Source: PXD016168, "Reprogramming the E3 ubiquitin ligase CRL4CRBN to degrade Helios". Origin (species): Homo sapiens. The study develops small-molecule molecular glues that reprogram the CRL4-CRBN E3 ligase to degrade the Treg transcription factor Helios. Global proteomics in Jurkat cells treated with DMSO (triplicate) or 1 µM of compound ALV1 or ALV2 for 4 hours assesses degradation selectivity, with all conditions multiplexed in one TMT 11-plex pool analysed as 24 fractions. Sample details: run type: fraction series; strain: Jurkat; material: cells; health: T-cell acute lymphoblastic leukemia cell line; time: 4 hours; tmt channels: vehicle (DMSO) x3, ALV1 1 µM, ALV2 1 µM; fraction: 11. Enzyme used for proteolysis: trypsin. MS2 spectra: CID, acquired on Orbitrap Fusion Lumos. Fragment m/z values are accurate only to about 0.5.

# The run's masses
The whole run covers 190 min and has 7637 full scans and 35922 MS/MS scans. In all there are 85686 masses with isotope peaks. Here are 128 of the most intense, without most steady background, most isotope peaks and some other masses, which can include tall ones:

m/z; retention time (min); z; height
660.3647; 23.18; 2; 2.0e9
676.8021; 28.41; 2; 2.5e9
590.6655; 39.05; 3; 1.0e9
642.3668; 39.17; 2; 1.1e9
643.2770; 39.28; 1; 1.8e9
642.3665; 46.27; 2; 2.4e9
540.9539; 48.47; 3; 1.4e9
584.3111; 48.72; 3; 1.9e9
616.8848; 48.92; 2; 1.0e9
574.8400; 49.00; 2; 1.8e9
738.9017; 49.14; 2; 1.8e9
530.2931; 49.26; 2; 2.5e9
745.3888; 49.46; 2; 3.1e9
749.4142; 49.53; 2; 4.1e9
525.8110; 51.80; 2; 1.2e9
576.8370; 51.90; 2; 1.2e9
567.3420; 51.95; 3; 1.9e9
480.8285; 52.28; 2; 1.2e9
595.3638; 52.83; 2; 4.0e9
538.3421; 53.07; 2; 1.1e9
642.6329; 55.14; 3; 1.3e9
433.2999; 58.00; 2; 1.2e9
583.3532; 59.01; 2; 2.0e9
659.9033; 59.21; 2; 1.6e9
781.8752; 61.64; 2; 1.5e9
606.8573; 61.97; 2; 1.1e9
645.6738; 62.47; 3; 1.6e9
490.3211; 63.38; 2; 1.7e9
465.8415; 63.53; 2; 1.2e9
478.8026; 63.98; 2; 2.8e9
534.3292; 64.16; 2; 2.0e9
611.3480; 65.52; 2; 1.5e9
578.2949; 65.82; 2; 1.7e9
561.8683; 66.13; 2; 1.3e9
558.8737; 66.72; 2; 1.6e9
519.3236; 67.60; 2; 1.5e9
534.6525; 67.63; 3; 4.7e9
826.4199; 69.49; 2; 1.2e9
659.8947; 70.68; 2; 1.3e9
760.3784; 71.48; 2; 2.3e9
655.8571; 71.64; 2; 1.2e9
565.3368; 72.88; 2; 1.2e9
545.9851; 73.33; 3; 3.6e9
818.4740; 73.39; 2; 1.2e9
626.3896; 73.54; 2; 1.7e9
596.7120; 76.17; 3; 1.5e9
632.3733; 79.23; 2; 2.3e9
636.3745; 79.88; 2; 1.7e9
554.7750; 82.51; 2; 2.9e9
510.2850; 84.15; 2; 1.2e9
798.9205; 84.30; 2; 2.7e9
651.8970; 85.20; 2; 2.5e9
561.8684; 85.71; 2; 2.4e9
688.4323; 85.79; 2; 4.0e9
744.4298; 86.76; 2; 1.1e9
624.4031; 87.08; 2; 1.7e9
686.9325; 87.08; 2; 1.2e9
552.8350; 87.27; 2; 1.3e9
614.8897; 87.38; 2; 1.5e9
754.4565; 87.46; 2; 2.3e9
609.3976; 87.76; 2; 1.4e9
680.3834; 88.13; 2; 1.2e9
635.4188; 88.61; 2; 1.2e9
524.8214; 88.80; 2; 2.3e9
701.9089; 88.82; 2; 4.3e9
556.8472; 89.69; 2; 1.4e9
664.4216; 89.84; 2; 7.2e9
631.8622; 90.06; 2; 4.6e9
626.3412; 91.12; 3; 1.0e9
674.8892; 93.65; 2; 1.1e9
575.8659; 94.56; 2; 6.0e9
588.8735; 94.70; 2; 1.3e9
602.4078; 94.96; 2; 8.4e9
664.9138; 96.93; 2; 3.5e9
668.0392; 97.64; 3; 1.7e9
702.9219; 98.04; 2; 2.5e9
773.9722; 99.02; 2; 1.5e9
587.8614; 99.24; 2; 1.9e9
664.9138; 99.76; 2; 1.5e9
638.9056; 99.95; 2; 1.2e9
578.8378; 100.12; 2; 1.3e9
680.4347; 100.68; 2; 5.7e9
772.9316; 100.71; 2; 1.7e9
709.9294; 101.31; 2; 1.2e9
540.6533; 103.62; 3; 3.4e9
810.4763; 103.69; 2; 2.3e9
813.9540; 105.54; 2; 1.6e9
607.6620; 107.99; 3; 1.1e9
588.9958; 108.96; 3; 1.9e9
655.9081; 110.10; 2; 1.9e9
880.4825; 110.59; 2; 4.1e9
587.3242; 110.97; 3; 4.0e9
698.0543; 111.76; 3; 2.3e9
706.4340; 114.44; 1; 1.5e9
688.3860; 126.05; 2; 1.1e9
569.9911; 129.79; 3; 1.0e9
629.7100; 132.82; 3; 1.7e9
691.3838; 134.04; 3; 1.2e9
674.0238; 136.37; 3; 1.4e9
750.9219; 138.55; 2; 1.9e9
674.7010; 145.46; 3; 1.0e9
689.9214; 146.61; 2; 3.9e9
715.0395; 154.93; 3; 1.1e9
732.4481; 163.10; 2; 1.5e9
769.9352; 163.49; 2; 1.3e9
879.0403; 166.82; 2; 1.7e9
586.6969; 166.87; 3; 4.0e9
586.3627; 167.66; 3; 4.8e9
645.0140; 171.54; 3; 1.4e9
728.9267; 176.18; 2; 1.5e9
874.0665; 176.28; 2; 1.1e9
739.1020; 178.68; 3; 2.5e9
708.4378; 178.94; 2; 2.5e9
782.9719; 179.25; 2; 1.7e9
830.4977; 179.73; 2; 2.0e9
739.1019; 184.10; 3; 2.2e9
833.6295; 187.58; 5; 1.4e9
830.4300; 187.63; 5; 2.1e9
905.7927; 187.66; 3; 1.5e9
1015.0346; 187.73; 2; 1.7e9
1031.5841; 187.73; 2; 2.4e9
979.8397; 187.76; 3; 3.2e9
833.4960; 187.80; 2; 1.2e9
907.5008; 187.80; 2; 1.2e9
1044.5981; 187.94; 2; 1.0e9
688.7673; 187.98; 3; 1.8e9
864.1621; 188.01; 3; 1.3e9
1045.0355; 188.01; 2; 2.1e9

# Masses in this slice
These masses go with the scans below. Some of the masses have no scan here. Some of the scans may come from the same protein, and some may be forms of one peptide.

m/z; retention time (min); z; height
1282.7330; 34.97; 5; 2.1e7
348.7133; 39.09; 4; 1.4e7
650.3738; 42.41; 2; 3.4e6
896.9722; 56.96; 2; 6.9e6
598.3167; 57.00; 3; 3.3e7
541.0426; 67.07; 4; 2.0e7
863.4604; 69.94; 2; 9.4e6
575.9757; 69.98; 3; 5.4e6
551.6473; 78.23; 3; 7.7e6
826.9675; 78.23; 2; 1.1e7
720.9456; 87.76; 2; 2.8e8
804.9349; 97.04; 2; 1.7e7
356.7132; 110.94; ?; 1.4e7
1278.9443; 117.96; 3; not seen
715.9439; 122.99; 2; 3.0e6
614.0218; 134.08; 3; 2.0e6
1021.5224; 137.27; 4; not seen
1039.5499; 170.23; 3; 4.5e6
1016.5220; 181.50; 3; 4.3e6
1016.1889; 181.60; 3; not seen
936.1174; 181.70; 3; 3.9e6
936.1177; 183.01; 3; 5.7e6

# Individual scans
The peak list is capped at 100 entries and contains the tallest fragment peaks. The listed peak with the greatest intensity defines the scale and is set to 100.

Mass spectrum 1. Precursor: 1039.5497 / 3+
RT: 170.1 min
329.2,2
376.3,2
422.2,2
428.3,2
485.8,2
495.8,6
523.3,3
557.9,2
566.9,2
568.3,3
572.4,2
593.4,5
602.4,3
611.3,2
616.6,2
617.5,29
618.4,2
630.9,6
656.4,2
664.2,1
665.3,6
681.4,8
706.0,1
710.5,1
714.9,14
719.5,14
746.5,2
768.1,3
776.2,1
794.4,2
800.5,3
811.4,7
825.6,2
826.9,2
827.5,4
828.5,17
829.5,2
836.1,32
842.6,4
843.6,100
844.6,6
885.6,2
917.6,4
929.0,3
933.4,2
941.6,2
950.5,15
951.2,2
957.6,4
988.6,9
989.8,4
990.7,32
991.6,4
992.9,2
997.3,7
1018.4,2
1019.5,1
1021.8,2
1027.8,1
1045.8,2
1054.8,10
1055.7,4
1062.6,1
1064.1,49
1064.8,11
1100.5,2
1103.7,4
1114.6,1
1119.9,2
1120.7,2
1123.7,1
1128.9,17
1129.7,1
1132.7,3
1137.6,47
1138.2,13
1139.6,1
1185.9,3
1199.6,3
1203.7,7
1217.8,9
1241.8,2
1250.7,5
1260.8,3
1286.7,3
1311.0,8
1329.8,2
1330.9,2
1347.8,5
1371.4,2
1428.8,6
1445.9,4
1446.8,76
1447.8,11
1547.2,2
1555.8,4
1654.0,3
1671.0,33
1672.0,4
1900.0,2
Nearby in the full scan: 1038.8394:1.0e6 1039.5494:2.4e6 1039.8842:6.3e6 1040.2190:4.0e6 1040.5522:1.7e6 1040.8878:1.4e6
Fragment matches:
617.5 → y4
746.5 → y5 +E
843.6 → y6 +P
990.7 → y7 +F
495.8 → y7^2
1103.7 → y8 +L
1217.8 → y9 +N
1671.0 → y13
836.1 → y13^2
957.6 → y16^2 +GSV
428.3 → b2 +[TMT6plex]-VV
719.5 → b5 +GSM[Oxidation]
917.6 → b7 +PT
988.6 → b8 +A
1132.7 → b10 +GS
1203.7 → b11 +A
1260.8 → b12 +G
1347.8 → b13 +S
1446.8 → b14 +V
1900.0 → b18
950.5 → b18^2
1064.1 → b20^2 +NL
1137.6 → b21^2 +F
1250.7 → b23^2 +PE
1371.4 → b26^2 +PGS
825.6 → y6-H2O
1428.8 → b14-H2O
714.9 → b14-H2O^2
1128.9 → b21-H2O^2
1241.8 → b23-H2O^2
618.4 → y4 13C
844.6 → y6 13C
989.8 → b8 13C
991.6 → y7 13C
1447.8 → b14 13C
1672.0 → y13 13C
Top candidate: [TMT6plex]-VVGSM[Oxidation]PTAGSAGSVPENLNLFPEPGSK[TMT6plex]
Posterior probability: 99%
From: Stromal membrane-associated protein 2 (SMAP2, Q8WU79)

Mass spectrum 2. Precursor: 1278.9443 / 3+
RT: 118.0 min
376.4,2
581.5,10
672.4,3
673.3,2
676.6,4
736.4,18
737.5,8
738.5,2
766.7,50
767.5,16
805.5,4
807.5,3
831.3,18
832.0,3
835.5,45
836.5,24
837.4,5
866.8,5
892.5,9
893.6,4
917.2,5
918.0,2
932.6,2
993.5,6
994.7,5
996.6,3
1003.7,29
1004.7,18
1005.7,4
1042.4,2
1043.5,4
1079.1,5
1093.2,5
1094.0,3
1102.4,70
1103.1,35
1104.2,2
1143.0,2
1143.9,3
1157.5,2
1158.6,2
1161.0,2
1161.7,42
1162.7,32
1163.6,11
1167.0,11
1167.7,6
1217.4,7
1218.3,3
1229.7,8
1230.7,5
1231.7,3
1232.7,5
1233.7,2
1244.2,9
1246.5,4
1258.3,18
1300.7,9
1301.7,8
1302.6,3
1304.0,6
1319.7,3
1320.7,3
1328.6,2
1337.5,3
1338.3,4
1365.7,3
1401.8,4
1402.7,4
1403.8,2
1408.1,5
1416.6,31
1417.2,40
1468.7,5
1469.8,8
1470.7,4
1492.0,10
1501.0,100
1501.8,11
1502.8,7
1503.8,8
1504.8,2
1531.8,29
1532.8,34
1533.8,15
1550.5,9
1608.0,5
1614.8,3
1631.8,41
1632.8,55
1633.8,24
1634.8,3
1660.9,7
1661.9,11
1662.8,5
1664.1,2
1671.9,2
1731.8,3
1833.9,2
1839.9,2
Fragment matches:
376.4 → y1 +K[TMT6plex]
805.5 → y5
892.5 → y6 +S
993.5 → y7 +T
1161.7 → y9 +PA
581.5 → y9^2
1232.7 → y10 +A
1319.7 → y11 +S
1531.8 → y13 +PD
766.7 → y13^2
1660.9 → y14 +E
831.3 → y14^2
1731.8 → y15 +A
917.2 → y16^2 +T
1102.4 → y20^2
1167.0 → y21^2 +E
1416.6 → y26^2
736.4 → b4
835.5 → b5 +V
932.6 → b6 +P
1003.7 → b7 +A
1229.7 → b9 +PE
1300.7 → b10 +A
1401.8 → b11 +T
1631.8 → b13 +TE
1258.3 → b22^2
737.5 → b4 13C
836.5 → b5 13C
893.6 → y6 13C
994.7 → y7 13C
1004.7 → b7 13C
1162.7 → y9 13C
1230.7 → b9 13C
1233.7 → y10 13C
1320.7 → y11 13C
1402.7 → b11 13C
1532.8 → y13 13C
Top candidate: [TMT6plex]-DYLDVPAPEATTEPDSATAEPDSAPATSEGQDK[TMT6plex] as its M+1 isotope
Posterior probability: 99%
From: Uncharacterized protein C15orf39 (C15orf39, Q6ZRI6)

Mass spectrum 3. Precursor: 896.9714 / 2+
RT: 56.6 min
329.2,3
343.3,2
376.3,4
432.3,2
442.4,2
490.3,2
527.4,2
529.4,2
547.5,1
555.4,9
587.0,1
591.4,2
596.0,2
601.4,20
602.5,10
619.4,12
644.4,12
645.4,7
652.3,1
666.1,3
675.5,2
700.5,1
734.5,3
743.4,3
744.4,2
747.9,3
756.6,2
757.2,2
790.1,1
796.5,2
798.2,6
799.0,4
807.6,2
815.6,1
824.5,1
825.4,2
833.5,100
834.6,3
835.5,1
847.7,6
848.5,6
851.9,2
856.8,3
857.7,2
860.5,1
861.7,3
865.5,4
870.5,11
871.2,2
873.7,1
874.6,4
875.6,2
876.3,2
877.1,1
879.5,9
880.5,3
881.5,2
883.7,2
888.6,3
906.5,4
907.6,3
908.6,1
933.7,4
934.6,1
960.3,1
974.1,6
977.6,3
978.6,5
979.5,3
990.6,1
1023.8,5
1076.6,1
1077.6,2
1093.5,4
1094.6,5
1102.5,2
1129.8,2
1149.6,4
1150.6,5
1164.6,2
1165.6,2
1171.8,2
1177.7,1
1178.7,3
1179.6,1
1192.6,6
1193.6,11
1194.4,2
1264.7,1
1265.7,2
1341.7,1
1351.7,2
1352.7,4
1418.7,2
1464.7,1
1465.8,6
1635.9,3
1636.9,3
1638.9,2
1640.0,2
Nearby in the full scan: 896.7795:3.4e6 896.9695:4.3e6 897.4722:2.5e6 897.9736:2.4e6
Fragment matches:
376.3 → y1 +K[TMT6plex]
601.4 → y3 +PQ
1149.6 → y7
1351.7 → y9 +SD
329.2 → b1 +[TMT6plex]-V
644.4 → b4 +ISD
1093.5 → b7 +C[Carbamidomethyl]EC[Carbamidomethyl]
1192.6 → b8 +V
602.5 → y3 13C
Top candidate: [TMT6plex]-VISDC[Carbamidomethyl]EC[Carbamidomethyl]VPQK[TMT6plex]
Posterior probability: 90%
From: HAUS augmin-like complex subunit 6 (HAUS6, Q7Z4H7)

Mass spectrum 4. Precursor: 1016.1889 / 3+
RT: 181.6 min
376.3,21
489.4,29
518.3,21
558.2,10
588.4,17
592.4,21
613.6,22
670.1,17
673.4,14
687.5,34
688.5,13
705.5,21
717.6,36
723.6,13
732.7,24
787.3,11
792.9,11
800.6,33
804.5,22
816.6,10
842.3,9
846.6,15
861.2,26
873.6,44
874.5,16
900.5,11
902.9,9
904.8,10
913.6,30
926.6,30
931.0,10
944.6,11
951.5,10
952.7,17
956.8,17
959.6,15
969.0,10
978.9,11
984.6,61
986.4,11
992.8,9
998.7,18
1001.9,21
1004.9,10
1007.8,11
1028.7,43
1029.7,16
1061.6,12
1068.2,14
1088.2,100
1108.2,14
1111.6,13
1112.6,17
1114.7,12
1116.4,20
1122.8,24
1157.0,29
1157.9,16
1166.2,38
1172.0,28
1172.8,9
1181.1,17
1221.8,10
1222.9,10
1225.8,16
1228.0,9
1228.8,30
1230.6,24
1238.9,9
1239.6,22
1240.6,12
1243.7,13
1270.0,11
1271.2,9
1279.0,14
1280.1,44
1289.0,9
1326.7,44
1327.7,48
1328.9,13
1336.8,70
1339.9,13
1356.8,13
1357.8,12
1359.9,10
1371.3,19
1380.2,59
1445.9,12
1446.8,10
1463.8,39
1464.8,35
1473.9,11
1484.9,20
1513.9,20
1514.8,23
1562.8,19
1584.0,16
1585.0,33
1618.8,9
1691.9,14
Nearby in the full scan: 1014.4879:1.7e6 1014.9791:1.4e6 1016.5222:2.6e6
Fragment matches:
592.4 → y5
705.5 → y6 +I
804.5 → y7 +V
951.5 → y8 +F
1111.6 → y9 +C[Carbamidomethyl]
1239.6 → y10 +Q
1326.7 → y11 +S
1463.8 → y12 +H
732.7 → y12^2
1562.8 → y13 +V
1289.0 → y22^2
687.5 → b4
800.6 → b5 +L
913.6 → b6 +L
1028.7 → b7 +D
1243.7 → b9 +QS
1356.8 → b10 +I
1484.9 → b11 +Q
1584.0 → b12 +V
861.2 → b13^2 +H
904.8 → b14^2 +S
1279.0 → b20^2
1339.9 → b10-NH3
688.5 → b4 13C
1029.7 → b7 13C
1240.6 → y10 13C
1357.8 → b10 13C
1464.8 → y12 13C
Top candidate: [TMT6plex]-QITDLLDQSIQVHSQC[Carbamidomethyl]FVITSDNR
Posterior probability: 99%
From: Lipopolysaccharide-responsive and beige-like anchor protein (LRBA, P50851)

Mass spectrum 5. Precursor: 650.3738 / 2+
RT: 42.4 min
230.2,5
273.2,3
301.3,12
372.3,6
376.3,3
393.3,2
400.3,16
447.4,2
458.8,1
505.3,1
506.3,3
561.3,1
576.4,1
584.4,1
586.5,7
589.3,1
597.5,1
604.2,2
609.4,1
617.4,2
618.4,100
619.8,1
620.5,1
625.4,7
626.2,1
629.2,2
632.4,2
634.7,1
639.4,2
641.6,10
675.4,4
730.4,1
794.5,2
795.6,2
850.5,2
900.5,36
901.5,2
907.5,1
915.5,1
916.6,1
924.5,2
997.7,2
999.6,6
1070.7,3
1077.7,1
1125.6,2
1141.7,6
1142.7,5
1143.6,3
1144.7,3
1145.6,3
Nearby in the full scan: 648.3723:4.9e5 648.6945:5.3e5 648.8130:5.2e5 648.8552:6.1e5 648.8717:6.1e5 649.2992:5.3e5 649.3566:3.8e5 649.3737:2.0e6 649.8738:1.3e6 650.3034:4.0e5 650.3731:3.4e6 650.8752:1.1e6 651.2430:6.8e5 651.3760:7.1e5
Fragment matches:
675.4 → y6
900.5 → y8 +PQ
999.6 → y9 +V
301.3 → b1 +[TMT6plex]-A
400.3 → b2 +V
625.4 → b4 +PQ
850.5 → b7 +PGA
1125.6 → b9 +FQ
273.2 → a1
372.3 → a2
641.6 → parent-H2O^2
901.5 → y8 13C
Top candidate: [TMT6plex]-AVPQPGAFQR
Posterior probability: 99%
From: Uncharacterized protein C15orf39 (C15orf39, Q6ZRI6)

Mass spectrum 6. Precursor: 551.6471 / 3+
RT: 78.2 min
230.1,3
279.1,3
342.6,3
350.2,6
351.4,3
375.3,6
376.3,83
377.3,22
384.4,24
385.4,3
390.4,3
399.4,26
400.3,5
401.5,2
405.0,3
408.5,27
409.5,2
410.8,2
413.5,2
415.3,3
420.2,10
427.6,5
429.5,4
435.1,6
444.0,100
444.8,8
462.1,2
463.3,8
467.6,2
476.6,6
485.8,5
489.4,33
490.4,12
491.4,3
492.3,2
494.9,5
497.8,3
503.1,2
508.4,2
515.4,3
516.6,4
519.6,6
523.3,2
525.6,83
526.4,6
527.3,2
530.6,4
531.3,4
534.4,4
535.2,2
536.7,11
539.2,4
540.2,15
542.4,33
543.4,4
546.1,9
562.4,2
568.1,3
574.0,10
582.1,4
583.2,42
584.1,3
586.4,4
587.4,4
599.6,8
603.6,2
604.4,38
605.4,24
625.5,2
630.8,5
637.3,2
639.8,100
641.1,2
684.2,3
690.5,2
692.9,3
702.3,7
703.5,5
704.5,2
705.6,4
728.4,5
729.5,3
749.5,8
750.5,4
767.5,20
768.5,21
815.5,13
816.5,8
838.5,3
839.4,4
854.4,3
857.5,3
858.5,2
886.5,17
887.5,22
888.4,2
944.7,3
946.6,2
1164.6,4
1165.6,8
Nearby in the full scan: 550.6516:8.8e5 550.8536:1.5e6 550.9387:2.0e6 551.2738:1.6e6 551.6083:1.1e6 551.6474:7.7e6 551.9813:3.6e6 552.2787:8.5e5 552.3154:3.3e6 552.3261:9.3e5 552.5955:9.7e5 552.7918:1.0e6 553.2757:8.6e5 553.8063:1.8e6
Fragment matches:
376.3 → y1 +K[TMT6plex]
489.4 → y2 +L
604.4 → y3 +D
767.5 → y4 +Y
384.4 → y4^2
838.5 → y5 +A
420.2 → y5^2
415.3 → b2 +[TMT6plex]-GQ
702.3 → b5 +EGT
815.5 → b6 +L
408.5 → b6^2
886.5 → b7 +A
444.0 → b7^2
525.6 → b8^2 +Y
1164.6 → b9 +D
583.2 → b9^2
639.8 → b10^2 +L
586.4 → y3-H2O
749.5 → y4-H2O
399.4 → b6-H2O^2
574.0 → b9-H2O^2
377.3 → y1 13C
490.4 → y2 13C
816.5 → b6 13C
Top candidate: [TMT6plex]-GQEGTLAYDLK[TMT6plex]
Posterior probability: 99%
From: GON-4-like protein (GON4L, Q3T8J9)

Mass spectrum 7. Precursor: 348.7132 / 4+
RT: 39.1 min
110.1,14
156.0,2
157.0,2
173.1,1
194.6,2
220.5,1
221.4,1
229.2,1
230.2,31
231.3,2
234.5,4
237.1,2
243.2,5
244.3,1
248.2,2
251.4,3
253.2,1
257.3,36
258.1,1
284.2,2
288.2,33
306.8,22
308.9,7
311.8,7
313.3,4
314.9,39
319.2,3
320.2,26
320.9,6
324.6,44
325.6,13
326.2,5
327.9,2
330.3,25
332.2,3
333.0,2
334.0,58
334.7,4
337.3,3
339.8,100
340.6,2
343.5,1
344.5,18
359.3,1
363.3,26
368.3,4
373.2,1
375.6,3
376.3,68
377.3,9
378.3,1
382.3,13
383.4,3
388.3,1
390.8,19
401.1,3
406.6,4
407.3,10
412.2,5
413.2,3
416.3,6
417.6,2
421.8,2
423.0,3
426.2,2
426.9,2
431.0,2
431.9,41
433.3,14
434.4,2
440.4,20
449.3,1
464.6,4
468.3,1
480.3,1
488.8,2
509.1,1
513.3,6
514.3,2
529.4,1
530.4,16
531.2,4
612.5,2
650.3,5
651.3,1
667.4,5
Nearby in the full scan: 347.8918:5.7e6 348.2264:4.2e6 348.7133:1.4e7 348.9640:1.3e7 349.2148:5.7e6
Fragment matches:
376.3 → y1 +K[TMT6plex]
257.3 → y2^2 +H
612.5 → y3 +V
306.8 → y3^2
363.3 → y4^2 +L
431.9 → y5^2 +H
288.2 → y5^3
416.3 → b1 +[TMT6plex]-W
530.4 → b2 +N
667.4 → b3 +H
390.8 → b4^2 +L
440.4 → b5^2 +V
339.8 → b6^3 +H
650.3 → b3-NH3
344.5 → parent-H2O^4
110.1 → imm H
377.3 → y1 13C
531.2 → b2 13C
651.3 → b3-NH3 13C
Top candidate: [TMT6plex]-WNHLVHK[TMT6plex]
Posterior probability: 99%
From: Acyl-CoA 6-desaturase (FADS2, O95864)

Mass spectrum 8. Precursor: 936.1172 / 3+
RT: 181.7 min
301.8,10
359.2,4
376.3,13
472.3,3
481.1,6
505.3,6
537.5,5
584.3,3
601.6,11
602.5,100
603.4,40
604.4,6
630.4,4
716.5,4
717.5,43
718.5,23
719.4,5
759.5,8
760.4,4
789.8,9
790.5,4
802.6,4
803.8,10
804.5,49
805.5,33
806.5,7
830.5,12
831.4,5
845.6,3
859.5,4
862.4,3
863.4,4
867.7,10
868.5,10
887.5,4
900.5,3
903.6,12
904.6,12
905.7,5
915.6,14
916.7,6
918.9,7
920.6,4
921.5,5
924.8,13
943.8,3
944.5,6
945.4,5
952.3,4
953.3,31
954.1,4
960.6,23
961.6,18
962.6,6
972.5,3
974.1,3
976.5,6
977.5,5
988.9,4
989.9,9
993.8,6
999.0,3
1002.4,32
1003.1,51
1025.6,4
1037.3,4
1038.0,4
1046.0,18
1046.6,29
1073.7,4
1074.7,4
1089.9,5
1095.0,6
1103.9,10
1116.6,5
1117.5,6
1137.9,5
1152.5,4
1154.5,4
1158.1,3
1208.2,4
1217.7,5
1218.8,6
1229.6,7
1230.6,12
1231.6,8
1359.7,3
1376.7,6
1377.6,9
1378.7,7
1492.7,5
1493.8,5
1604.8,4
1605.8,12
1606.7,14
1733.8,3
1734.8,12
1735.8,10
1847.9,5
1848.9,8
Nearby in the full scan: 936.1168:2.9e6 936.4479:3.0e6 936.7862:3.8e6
Fragment matches:
376.3 → y1 +K[TMT6plex]
505.3 → y2 +E
602.5 → y3 +P
301.8 → y3^2
717.5 → y4 +D
804.5 → y5 +S
903.6 → y6 +V
960.6 → y7 +G
1073.7 → y8 +I
537.5 → y8^2
789.8 → y12^2
630.4 → b5
759.5 → b6 +E
830.5 → b7 +A
944.5 → b8 +N
1116.6 → b10 +GD
1229.6 → b11 +I
1376.7 → b12 +F
1604.8 → b14 +DI
1733.8 → b15 +E
867.7 → b15^2
1002.4 → b18^2 +IGV
603.4 → y3 13C
718.5 → y4 13C
760.4 → b6 13C
805.5 → y5 13C
831.4 → b7 13C
945.4 → b8 13C
961.6 → y7 13C
Top candidate: EEIEEEANGDIFDIEIGVSDPEK[TMT6plex]
Posterior probability: 99%
From: Sorting nexin-2 (SNX2, O60749)

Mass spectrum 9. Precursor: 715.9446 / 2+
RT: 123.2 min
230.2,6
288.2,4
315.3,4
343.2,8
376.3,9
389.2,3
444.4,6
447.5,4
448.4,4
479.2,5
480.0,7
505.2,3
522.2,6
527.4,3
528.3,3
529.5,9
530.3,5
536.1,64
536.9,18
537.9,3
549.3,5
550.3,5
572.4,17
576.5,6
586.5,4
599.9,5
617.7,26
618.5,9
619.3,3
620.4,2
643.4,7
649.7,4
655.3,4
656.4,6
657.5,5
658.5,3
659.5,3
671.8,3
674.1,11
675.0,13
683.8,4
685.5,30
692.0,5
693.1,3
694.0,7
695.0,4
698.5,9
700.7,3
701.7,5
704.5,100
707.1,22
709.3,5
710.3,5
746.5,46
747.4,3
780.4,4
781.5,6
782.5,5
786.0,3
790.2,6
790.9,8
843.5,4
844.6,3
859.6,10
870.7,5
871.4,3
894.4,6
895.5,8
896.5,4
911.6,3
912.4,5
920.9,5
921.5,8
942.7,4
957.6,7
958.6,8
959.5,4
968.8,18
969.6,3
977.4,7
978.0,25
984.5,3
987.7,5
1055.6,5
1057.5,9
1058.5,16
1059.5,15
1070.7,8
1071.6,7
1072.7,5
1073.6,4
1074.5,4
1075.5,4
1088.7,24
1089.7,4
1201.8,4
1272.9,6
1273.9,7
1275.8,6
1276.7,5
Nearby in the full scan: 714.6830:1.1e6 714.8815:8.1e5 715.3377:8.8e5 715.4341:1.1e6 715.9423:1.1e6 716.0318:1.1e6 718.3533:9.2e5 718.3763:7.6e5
Fragment matches:
376.3 → y1 +K[TMT6plex]
746.5 → y4 +PC[Carbamidomethyl]L
859.6 → y5 +L
1088.7 → y7 +TQ
343.2 → b1 +[TMT6plex]-I
444.4 → b2 +T
572.4 → b3 +Q
685.5 → b4 +L
1055.6 → b7 +PC[Carbamidomethyl]L
1070.7 → y7-H2O
536.1 → y7-H2O^2
315.3 → a1
707.1 → parent-H2O^2
747.4 → y4 13C
1089.7 → y7 13C
Top candidate: [TMT6plex]-ITQLPC[Carbamidomethyl]LK[TMT6plex]
Posterior probability: 98%
From: F-box/LRR-repeat protein 14 (FBXL14, Q8N1E6)

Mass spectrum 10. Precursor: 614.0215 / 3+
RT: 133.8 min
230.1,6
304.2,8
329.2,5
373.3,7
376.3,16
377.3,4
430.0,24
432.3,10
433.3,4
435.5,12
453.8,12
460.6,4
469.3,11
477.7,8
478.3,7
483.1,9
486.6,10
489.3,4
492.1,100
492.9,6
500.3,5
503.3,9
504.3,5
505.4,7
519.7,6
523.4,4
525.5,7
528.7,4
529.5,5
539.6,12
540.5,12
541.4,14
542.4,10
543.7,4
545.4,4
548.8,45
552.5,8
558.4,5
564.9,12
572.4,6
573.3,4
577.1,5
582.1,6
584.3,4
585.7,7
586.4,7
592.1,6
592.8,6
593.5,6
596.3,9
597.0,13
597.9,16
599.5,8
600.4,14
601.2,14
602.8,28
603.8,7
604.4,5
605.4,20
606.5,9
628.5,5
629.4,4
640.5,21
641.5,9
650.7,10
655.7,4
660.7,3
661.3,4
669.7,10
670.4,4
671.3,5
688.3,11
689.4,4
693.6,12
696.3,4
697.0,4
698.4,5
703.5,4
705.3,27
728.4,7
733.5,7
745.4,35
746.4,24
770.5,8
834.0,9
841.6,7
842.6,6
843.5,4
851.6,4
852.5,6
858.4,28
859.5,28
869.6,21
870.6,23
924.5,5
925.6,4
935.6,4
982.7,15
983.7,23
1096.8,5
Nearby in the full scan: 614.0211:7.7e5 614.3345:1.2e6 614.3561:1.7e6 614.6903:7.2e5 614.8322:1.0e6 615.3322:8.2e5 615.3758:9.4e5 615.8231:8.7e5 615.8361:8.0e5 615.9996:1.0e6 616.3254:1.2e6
Fragment matches:
304.2 → y2 +ER
432.3 → y3 +Q
503.3 → y4 +A
745.4 → y6 +QN
858.4 → y7 +L
430.0 → y7^2
486.6 → y8^2 +I
329.2 → b1 +[TMT6plex]-V
541.4 → b3 +VL
640.5 → b4 +V
869.6 → b6 +NN[Deamidated]
982.7 → b7 +I
492.1 → b7^2
548.8 → b8^2 +L
669.7 → b10^2 +QN
728.4 → y6-NH3
523.4 → b3-H2O
851.6 → b6-H2O
539.6 → b8-H2O^2
433.3 → y3 13C
641.5 → b4 13C
Top candidate: [TMT6plex]-VVLVNN[Deamidated]ILQNAQER
Posterior probability: 65%
Not ruled out: [TMT6plex]-VVLVN[Deamidated]NILQNAQER [30%]
From: SNARE-associated protein Snapin (SNAPIN, O95295)

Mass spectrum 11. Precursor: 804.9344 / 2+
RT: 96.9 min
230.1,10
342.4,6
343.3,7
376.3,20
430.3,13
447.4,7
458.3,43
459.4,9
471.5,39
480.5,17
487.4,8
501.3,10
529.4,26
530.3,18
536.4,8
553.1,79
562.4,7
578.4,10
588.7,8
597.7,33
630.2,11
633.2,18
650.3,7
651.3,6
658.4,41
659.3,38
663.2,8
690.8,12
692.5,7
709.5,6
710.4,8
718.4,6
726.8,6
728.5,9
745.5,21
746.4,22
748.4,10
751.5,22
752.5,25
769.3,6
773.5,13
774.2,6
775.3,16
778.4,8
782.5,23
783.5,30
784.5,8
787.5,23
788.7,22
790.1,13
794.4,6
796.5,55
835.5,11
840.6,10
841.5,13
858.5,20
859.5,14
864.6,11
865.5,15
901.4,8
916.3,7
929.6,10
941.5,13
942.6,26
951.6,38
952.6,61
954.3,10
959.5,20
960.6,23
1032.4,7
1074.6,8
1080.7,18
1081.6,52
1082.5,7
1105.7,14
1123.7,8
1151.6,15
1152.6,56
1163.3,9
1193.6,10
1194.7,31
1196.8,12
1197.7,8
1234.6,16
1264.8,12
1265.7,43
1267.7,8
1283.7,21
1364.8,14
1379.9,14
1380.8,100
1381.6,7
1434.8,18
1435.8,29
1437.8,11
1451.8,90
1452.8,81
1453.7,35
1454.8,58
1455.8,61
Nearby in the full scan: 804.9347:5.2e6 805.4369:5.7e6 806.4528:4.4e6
Fragment matches:
487.4 → y5
650.3 → y6 +Y
751.5 → y7 +T
376.3 → y7^2
864.6 → y8 +I
951.6 → y9 +S
1080.7 → y10 +E
1151.6 → y11 +A
458.3 → b2 +[TMT6plex]-PM
529.4 → b3 +A
658.4 → b4 +E
745.5 → b5 +S
858.5 → b6 +I
959.5 → b7 +T
1193.6 → b9 +YA
1264.8 → b10 +A
1434.8 → b12 +VA
840.6 → b6-H2O
941.5 → b7-H2O
430.3 → a2
501.3 → a3
630.2 → a4
459.4 → b2 13C
859.5 → b6 13C
Top candidate: [TMT6plex]-PMAESITYAAVAR
Posterior probability: 99%
From: Leukocyte-associated immunoglobulin-like receptor 1 (LAIR1, Q6GTX8)

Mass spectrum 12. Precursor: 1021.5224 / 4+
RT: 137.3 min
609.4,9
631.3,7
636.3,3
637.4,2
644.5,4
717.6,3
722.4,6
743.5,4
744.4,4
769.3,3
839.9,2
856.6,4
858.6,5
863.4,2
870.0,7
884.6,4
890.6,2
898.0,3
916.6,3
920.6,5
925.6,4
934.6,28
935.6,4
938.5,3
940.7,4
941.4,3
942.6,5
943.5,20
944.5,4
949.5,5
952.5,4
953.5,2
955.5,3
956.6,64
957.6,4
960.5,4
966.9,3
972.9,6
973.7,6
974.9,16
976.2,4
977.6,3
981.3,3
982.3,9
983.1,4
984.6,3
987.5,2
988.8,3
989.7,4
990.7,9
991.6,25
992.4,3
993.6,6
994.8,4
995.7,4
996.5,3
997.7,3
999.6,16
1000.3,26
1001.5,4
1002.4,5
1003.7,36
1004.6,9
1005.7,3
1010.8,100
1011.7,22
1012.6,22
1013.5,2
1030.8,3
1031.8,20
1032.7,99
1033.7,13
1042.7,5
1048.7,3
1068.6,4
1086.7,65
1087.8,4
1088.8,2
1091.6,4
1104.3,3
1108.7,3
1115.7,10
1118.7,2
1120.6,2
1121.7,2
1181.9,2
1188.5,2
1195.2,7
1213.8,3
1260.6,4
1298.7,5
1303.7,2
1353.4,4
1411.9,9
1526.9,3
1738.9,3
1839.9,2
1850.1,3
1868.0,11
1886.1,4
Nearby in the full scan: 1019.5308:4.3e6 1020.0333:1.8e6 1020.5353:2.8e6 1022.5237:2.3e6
Fragment matches: none made
Top candidate: none found

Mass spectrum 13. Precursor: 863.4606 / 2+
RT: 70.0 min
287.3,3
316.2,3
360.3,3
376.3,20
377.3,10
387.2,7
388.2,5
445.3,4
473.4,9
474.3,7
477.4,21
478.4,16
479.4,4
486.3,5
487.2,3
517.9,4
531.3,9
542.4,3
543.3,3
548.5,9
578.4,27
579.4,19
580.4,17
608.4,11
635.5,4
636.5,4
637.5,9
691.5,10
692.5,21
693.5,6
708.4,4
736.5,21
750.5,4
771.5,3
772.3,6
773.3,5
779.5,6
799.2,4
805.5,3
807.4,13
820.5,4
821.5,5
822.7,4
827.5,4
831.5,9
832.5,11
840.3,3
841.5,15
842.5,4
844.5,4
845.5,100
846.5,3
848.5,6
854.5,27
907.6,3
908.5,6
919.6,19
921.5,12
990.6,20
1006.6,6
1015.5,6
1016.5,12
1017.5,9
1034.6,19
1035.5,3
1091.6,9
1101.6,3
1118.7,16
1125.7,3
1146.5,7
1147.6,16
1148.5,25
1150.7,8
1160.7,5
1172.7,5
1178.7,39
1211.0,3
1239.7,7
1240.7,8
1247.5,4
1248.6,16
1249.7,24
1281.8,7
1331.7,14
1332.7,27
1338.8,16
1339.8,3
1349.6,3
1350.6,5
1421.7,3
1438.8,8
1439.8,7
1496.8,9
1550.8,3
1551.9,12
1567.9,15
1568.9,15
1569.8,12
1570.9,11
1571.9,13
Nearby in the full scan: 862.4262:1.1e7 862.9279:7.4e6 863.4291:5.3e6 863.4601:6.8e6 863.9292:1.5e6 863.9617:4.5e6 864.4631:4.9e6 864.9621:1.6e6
Fragment matches:
548.5 → y4
635.5 → y5 +S
692.5 → y6 +G
805.5 → y7 +L
919.6 → y9 +GG
990.6 → y10 +A
1118.7 → y11 +Q
1281.8 → y12 +Y
1338.8 → y13 +G
287.3 → b1 +[TMT6plex]-G
445.3 → b3 +TG
608.4 → b4 +Y
736.5 → b5 +Q
807.4 → b6 +A
921.5 → b8 +GG
1034.6 → b9 +L
1091.6 → b10 +G
1178.7 → b11 +S
1438.8 → b13 +PY
1551.9 → b14 +L
531.3 → y4-NH3
844.5 → y8-H2O
845.5 → y8-NH3
1101.6 → y11-NH3
1160.7 → b11-H2O
360.3 → a2
708.4 → a5
779.5 → a6
1006.6 → a9
1150.7 → a11
854.5 → parent-H2O^2
693.5 → y6 13C
1035.5 → b9 13C
1339.8 → y13 13C
Top candidate: [TMT6plex]-GTGYQAGGLGSPYLR
Posterior probability: 99%
From: Uncharacterized protein C15orf39 (C15orf39, Q6ZRI6)

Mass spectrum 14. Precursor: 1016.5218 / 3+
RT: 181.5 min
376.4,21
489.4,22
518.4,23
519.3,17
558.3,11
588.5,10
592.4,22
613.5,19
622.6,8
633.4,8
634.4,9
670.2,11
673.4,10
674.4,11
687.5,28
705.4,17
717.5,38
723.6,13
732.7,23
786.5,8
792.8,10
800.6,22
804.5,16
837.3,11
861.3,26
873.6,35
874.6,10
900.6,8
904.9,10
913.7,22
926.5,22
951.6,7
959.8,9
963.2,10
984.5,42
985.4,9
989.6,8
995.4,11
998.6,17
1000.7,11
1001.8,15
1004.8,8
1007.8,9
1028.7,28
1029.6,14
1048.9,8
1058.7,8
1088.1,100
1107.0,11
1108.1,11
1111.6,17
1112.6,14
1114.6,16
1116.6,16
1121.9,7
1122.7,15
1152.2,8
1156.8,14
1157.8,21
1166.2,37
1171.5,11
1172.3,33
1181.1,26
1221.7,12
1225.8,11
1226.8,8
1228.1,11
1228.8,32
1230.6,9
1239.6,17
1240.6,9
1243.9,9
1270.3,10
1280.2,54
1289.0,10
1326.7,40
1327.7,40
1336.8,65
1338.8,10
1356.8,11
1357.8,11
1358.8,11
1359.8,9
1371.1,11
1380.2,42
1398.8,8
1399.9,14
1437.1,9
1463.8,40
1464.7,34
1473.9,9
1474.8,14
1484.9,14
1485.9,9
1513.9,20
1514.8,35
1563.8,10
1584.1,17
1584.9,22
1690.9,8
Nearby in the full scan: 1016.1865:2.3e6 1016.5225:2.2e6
Fragment matches:
592.4 → y5
705.4 → y6 +I
804.5 → y7 +V
951.6 → y8 +F
1111.6 → y9 +C[Carbamidomethyl]
1239.6 → y10 +Q
1326.7 → y11 +S
1463.8 → y12 +H
732.7 → y12^2
1690.9 → y14 +QV
1289.0 → y22^2
687.5 → b4
800.6 → b5 +L
913.7 → b6 +L
1028.7 → b7 +D
1156.8 → b8 +Q
1243.9 → b9 +S
1356.8 → b10 +I
1484.9 → b11 +Q
1584.1 → b12 +V
792.8 → b12^2
861.3 → b13^2 +H
904.9 → b14^2 +S
1048.9 → b16^2 +QC[Carbamidomethyl]
1121.9 → b17^2 +F
1380.2 → b22^2
1437.1 → b23^2 +N
786.5 → y7-H2O
1221.7 → y10-H2O
1058.7 → y18-H2O^2
959.8 → b15-H2O^2
1000.7 → a7
1029.6 → b7 13C
1112.6 → y9 13C
1240.6 → y10 13C
1327.7 → y11 13C
1357.8 → b10 13C
1464.7 → y12 13C
1485.9 → b11 13C
Top candidate: [TMT6plex]-QITDLLDQSIQVHSQC[Carbamidomethyl]FVITSDNR as its M+1 isotope
Posterior probability: 85%
Not ruled out: [TMT6plex]-QITDLLDQSIQ[Deamidated]VHSQC[Carbamidomethyl]FVITSDNR [10%]
From: Lipopolysaccharide-responsive and beige-like anchor protein (LRBA, P50851)

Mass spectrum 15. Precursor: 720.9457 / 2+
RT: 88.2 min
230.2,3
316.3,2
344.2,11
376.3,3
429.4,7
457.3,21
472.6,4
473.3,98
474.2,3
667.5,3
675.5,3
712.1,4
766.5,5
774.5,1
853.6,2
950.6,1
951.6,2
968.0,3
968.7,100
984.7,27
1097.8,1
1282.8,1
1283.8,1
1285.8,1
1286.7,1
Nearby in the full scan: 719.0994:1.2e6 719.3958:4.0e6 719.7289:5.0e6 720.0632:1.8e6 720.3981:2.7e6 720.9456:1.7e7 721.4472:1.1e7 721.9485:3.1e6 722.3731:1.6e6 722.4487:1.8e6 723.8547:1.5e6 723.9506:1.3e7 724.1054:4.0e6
Fragment matches:
376.3 → y1 +K[TMT6plex]
473.3 → y2 +P
984.7 → y7
457.3 → b2 +[TMT6plex]-LN
968.7 → b7
950.6 → b7-H2O
951.6 → b7-NH3
429.4 → a2
712.1 → parent-H2O^2
474.2 → y2 13C
Top candidate: [TMT6plex]-LNPDVLSPK[TMT6plex]
Posterior probability: 45%
From: Cytochrome P450 11B2, mitochondrial (CYP11B2, P19099), if the peptide is right

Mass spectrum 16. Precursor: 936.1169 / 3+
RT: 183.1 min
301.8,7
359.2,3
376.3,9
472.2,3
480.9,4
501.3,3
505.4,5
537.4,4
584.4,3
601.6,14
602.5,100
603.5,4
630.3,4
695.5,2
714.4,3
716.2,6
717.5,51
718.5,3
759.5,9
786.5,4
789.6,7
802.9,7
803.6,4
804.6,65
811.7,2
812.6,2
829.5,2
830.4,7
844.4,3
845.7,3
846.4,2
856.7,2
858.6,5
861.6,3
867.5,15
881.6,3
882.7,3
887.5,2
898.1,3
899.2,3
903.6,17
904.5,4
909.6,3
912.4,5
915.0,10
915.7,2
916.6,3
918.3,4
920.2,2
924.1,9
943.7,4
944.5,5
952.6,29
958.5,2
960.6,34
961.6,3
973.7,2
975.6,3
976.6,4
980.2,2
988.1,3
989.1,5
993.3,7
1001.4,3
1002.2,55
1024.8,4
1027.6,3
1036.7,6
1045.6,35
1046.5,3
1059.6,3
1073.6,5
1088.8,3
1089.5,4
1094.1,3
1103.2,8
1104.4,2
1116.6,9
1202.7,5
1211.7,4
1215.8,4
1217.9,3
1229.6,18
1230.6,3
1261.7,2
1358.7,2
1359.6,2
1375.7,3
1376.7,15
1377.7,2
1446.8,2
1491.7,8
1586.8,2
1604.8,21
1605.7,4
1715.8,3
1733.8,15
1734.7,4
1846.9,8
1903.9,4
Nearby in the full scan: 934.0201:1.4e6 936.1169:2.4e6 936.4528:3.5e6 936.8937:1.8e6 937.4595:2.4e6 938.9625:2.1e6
Same precursor as scan 8. Recurring here: that scan's y3^2, y4, y5, y6, y7, y8, y8^2 and y12^2.
Fragment matches:
376.3 → y1 +K[TMT6plex]
505.4 → y2 +E
602.5 → y3 +P
301.8 → y3^2
717.5 → y4 +D
804.6 → y5 +S
903.6 → y6 +V
960.6 → y7 +G
480.9 → y7^2
1073.6 → y8 +I
537.4 → y8^2
1202.7 → y9 +E
789.6 → y12^2 +FDI
989.1 → y16^2
1024.8 → y17^2 +A
501.3 → b4
630.3 → b5 +E
759.5 → b6 +E
830.4 → b7 +A
944.5 → b8 +N
1116.6 → b10 +GD
1229.6 → b11 +I
1376.7 → b12 +F
1491.7 → b13 +D
1604.8 → b14 +I
1733.8 → b15 +E
867.5 → b15^2
1846.9 → b16 +I
924.1 → b16^2
1903.9 → b17 +G
952.6 → b17^2
1002.2 → b18^2 +V
1045.6 → b19^2 +S
1103.2 → b20^2 +D
584.4 → y3-H2O
786.5 → y5-H2O
1586.8 → b14-H2O
1715.8 → b15-H2O
915.0 → b16-H2O^2
1094.1 → b20-H2O^2
603.5 → y3 13C
718.5 → y4 13C
904.5 → y6 13C
961.6 → y7 13C
1230.6 → b11 13C
1377.7 → b12 13C
1605.7 → b14 13C
1734.7 → b15 13C
Top candidate: EEIEEEANGDIFDIEIGVSDPEK[TMT6plex]
Posterior probability: 99%
From: Sorting nexin-2 (SNX2, O60749)

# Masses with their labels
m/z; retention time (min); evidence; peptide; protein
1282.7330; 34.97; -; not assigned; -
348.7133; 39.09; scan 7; [TMT6plex]-WNHLVHK[TMT6plex]; FADS2
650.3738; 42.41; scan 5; [TMT6plex]-AVPQPGAFQR; C15orf39
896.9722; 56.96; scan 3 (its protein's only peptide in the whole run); [TMT6plex]-VISDC[Carbamidomethyl]EC[Carbamidomethyl]VPQK[TMT6plex]; HAUS6 (rests on one peptide)
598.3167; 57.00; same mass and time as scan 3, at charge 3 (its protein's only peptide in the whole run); [TMT6plex]-VISDC[Carbamidomethyl]EC[Carbamidomethyl]VPQK[TMT6plex]; HAUS6 (rests on one peptide)
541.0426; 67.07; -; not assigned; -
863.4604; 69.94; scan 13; [TMT6plex]-GTGYQAGGLGSPYLR; C15orf39
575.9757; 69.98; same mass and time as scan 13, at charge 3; [TMT6plex]-GTGYQAGGLGSPYLR; C15orf39
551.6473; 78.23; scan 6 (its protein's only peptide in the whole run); [TMT6plex]-GQEGTLAYDLK[TMT6plex]; GON4L (rests on one peptide)
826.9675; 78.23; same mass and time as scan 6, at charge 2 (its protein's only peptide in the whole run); [TMT6plex]-GQEGTLAYDLK[TMT6plex]; GON4L (rests on one peptide)
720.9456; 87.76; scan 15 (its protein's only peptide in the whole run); [TMT6plex]-LNPDVLSPK[TMT6plex] (only a guess); CYP11B2, if the peptide is right (rests on one peptide)
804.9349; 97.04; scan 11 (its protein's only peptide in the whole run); [TMT6plex]-PMAESITYAAVAR; LAIR1 (rests on one peptide)
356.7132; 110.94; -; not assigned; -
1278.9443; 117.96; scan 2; [TMT6plex]-DYLDVPAPEATTEPDSATAEPDSAPATSEGQDK[TMT6plex] as its M+1 isotope; C15orf39
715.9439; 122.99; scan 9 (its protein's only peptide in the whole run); [TMT6plex]-ITQLPC[Carbamidomethyl]LK[TMT6plex]; FBXL14 (rests on one peptide)
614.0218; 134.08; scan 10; [TMT6plex]-VVLVNN[Deamidated]ILQNAQER (site uncertain); SNAPIN
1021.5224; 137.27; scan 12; not assigned; -
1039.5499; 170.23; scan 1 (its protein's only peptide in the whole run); [TMT6plex]-VVGSM[Oxidation]PTAGSAGSVPENLNLFPEPGSK[TMT6plex]; SMAP2 (rests on one peptide)
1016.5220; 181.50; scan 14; [TMT6plex]-QITDLLDQSIQVHSQC[Carbamidomethyl]FVITSDNR as its M+1 isotope; LRBA
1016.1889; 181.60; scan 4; [TMT6plex]-QITDLLDQSIQVHSQC[Carbamidomethyl]FVITSDNR; LRBA
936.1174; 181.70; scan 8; EEIEEEANGDIFDIEIGVSDPEK[TMT6plex]; SNX2
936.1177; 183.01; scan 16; EEIEEEANGDIFDIEIGVSDPEK[TMT6plex]; SNX2

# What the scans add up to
- Scans 2, 5 and 13: 3 peptides of Uncharacterized protein C15orf39 (C15orf39, Q6ZRI6). These scans cover residues 312-326, 406-415 and 514-546 of its 1047 residues.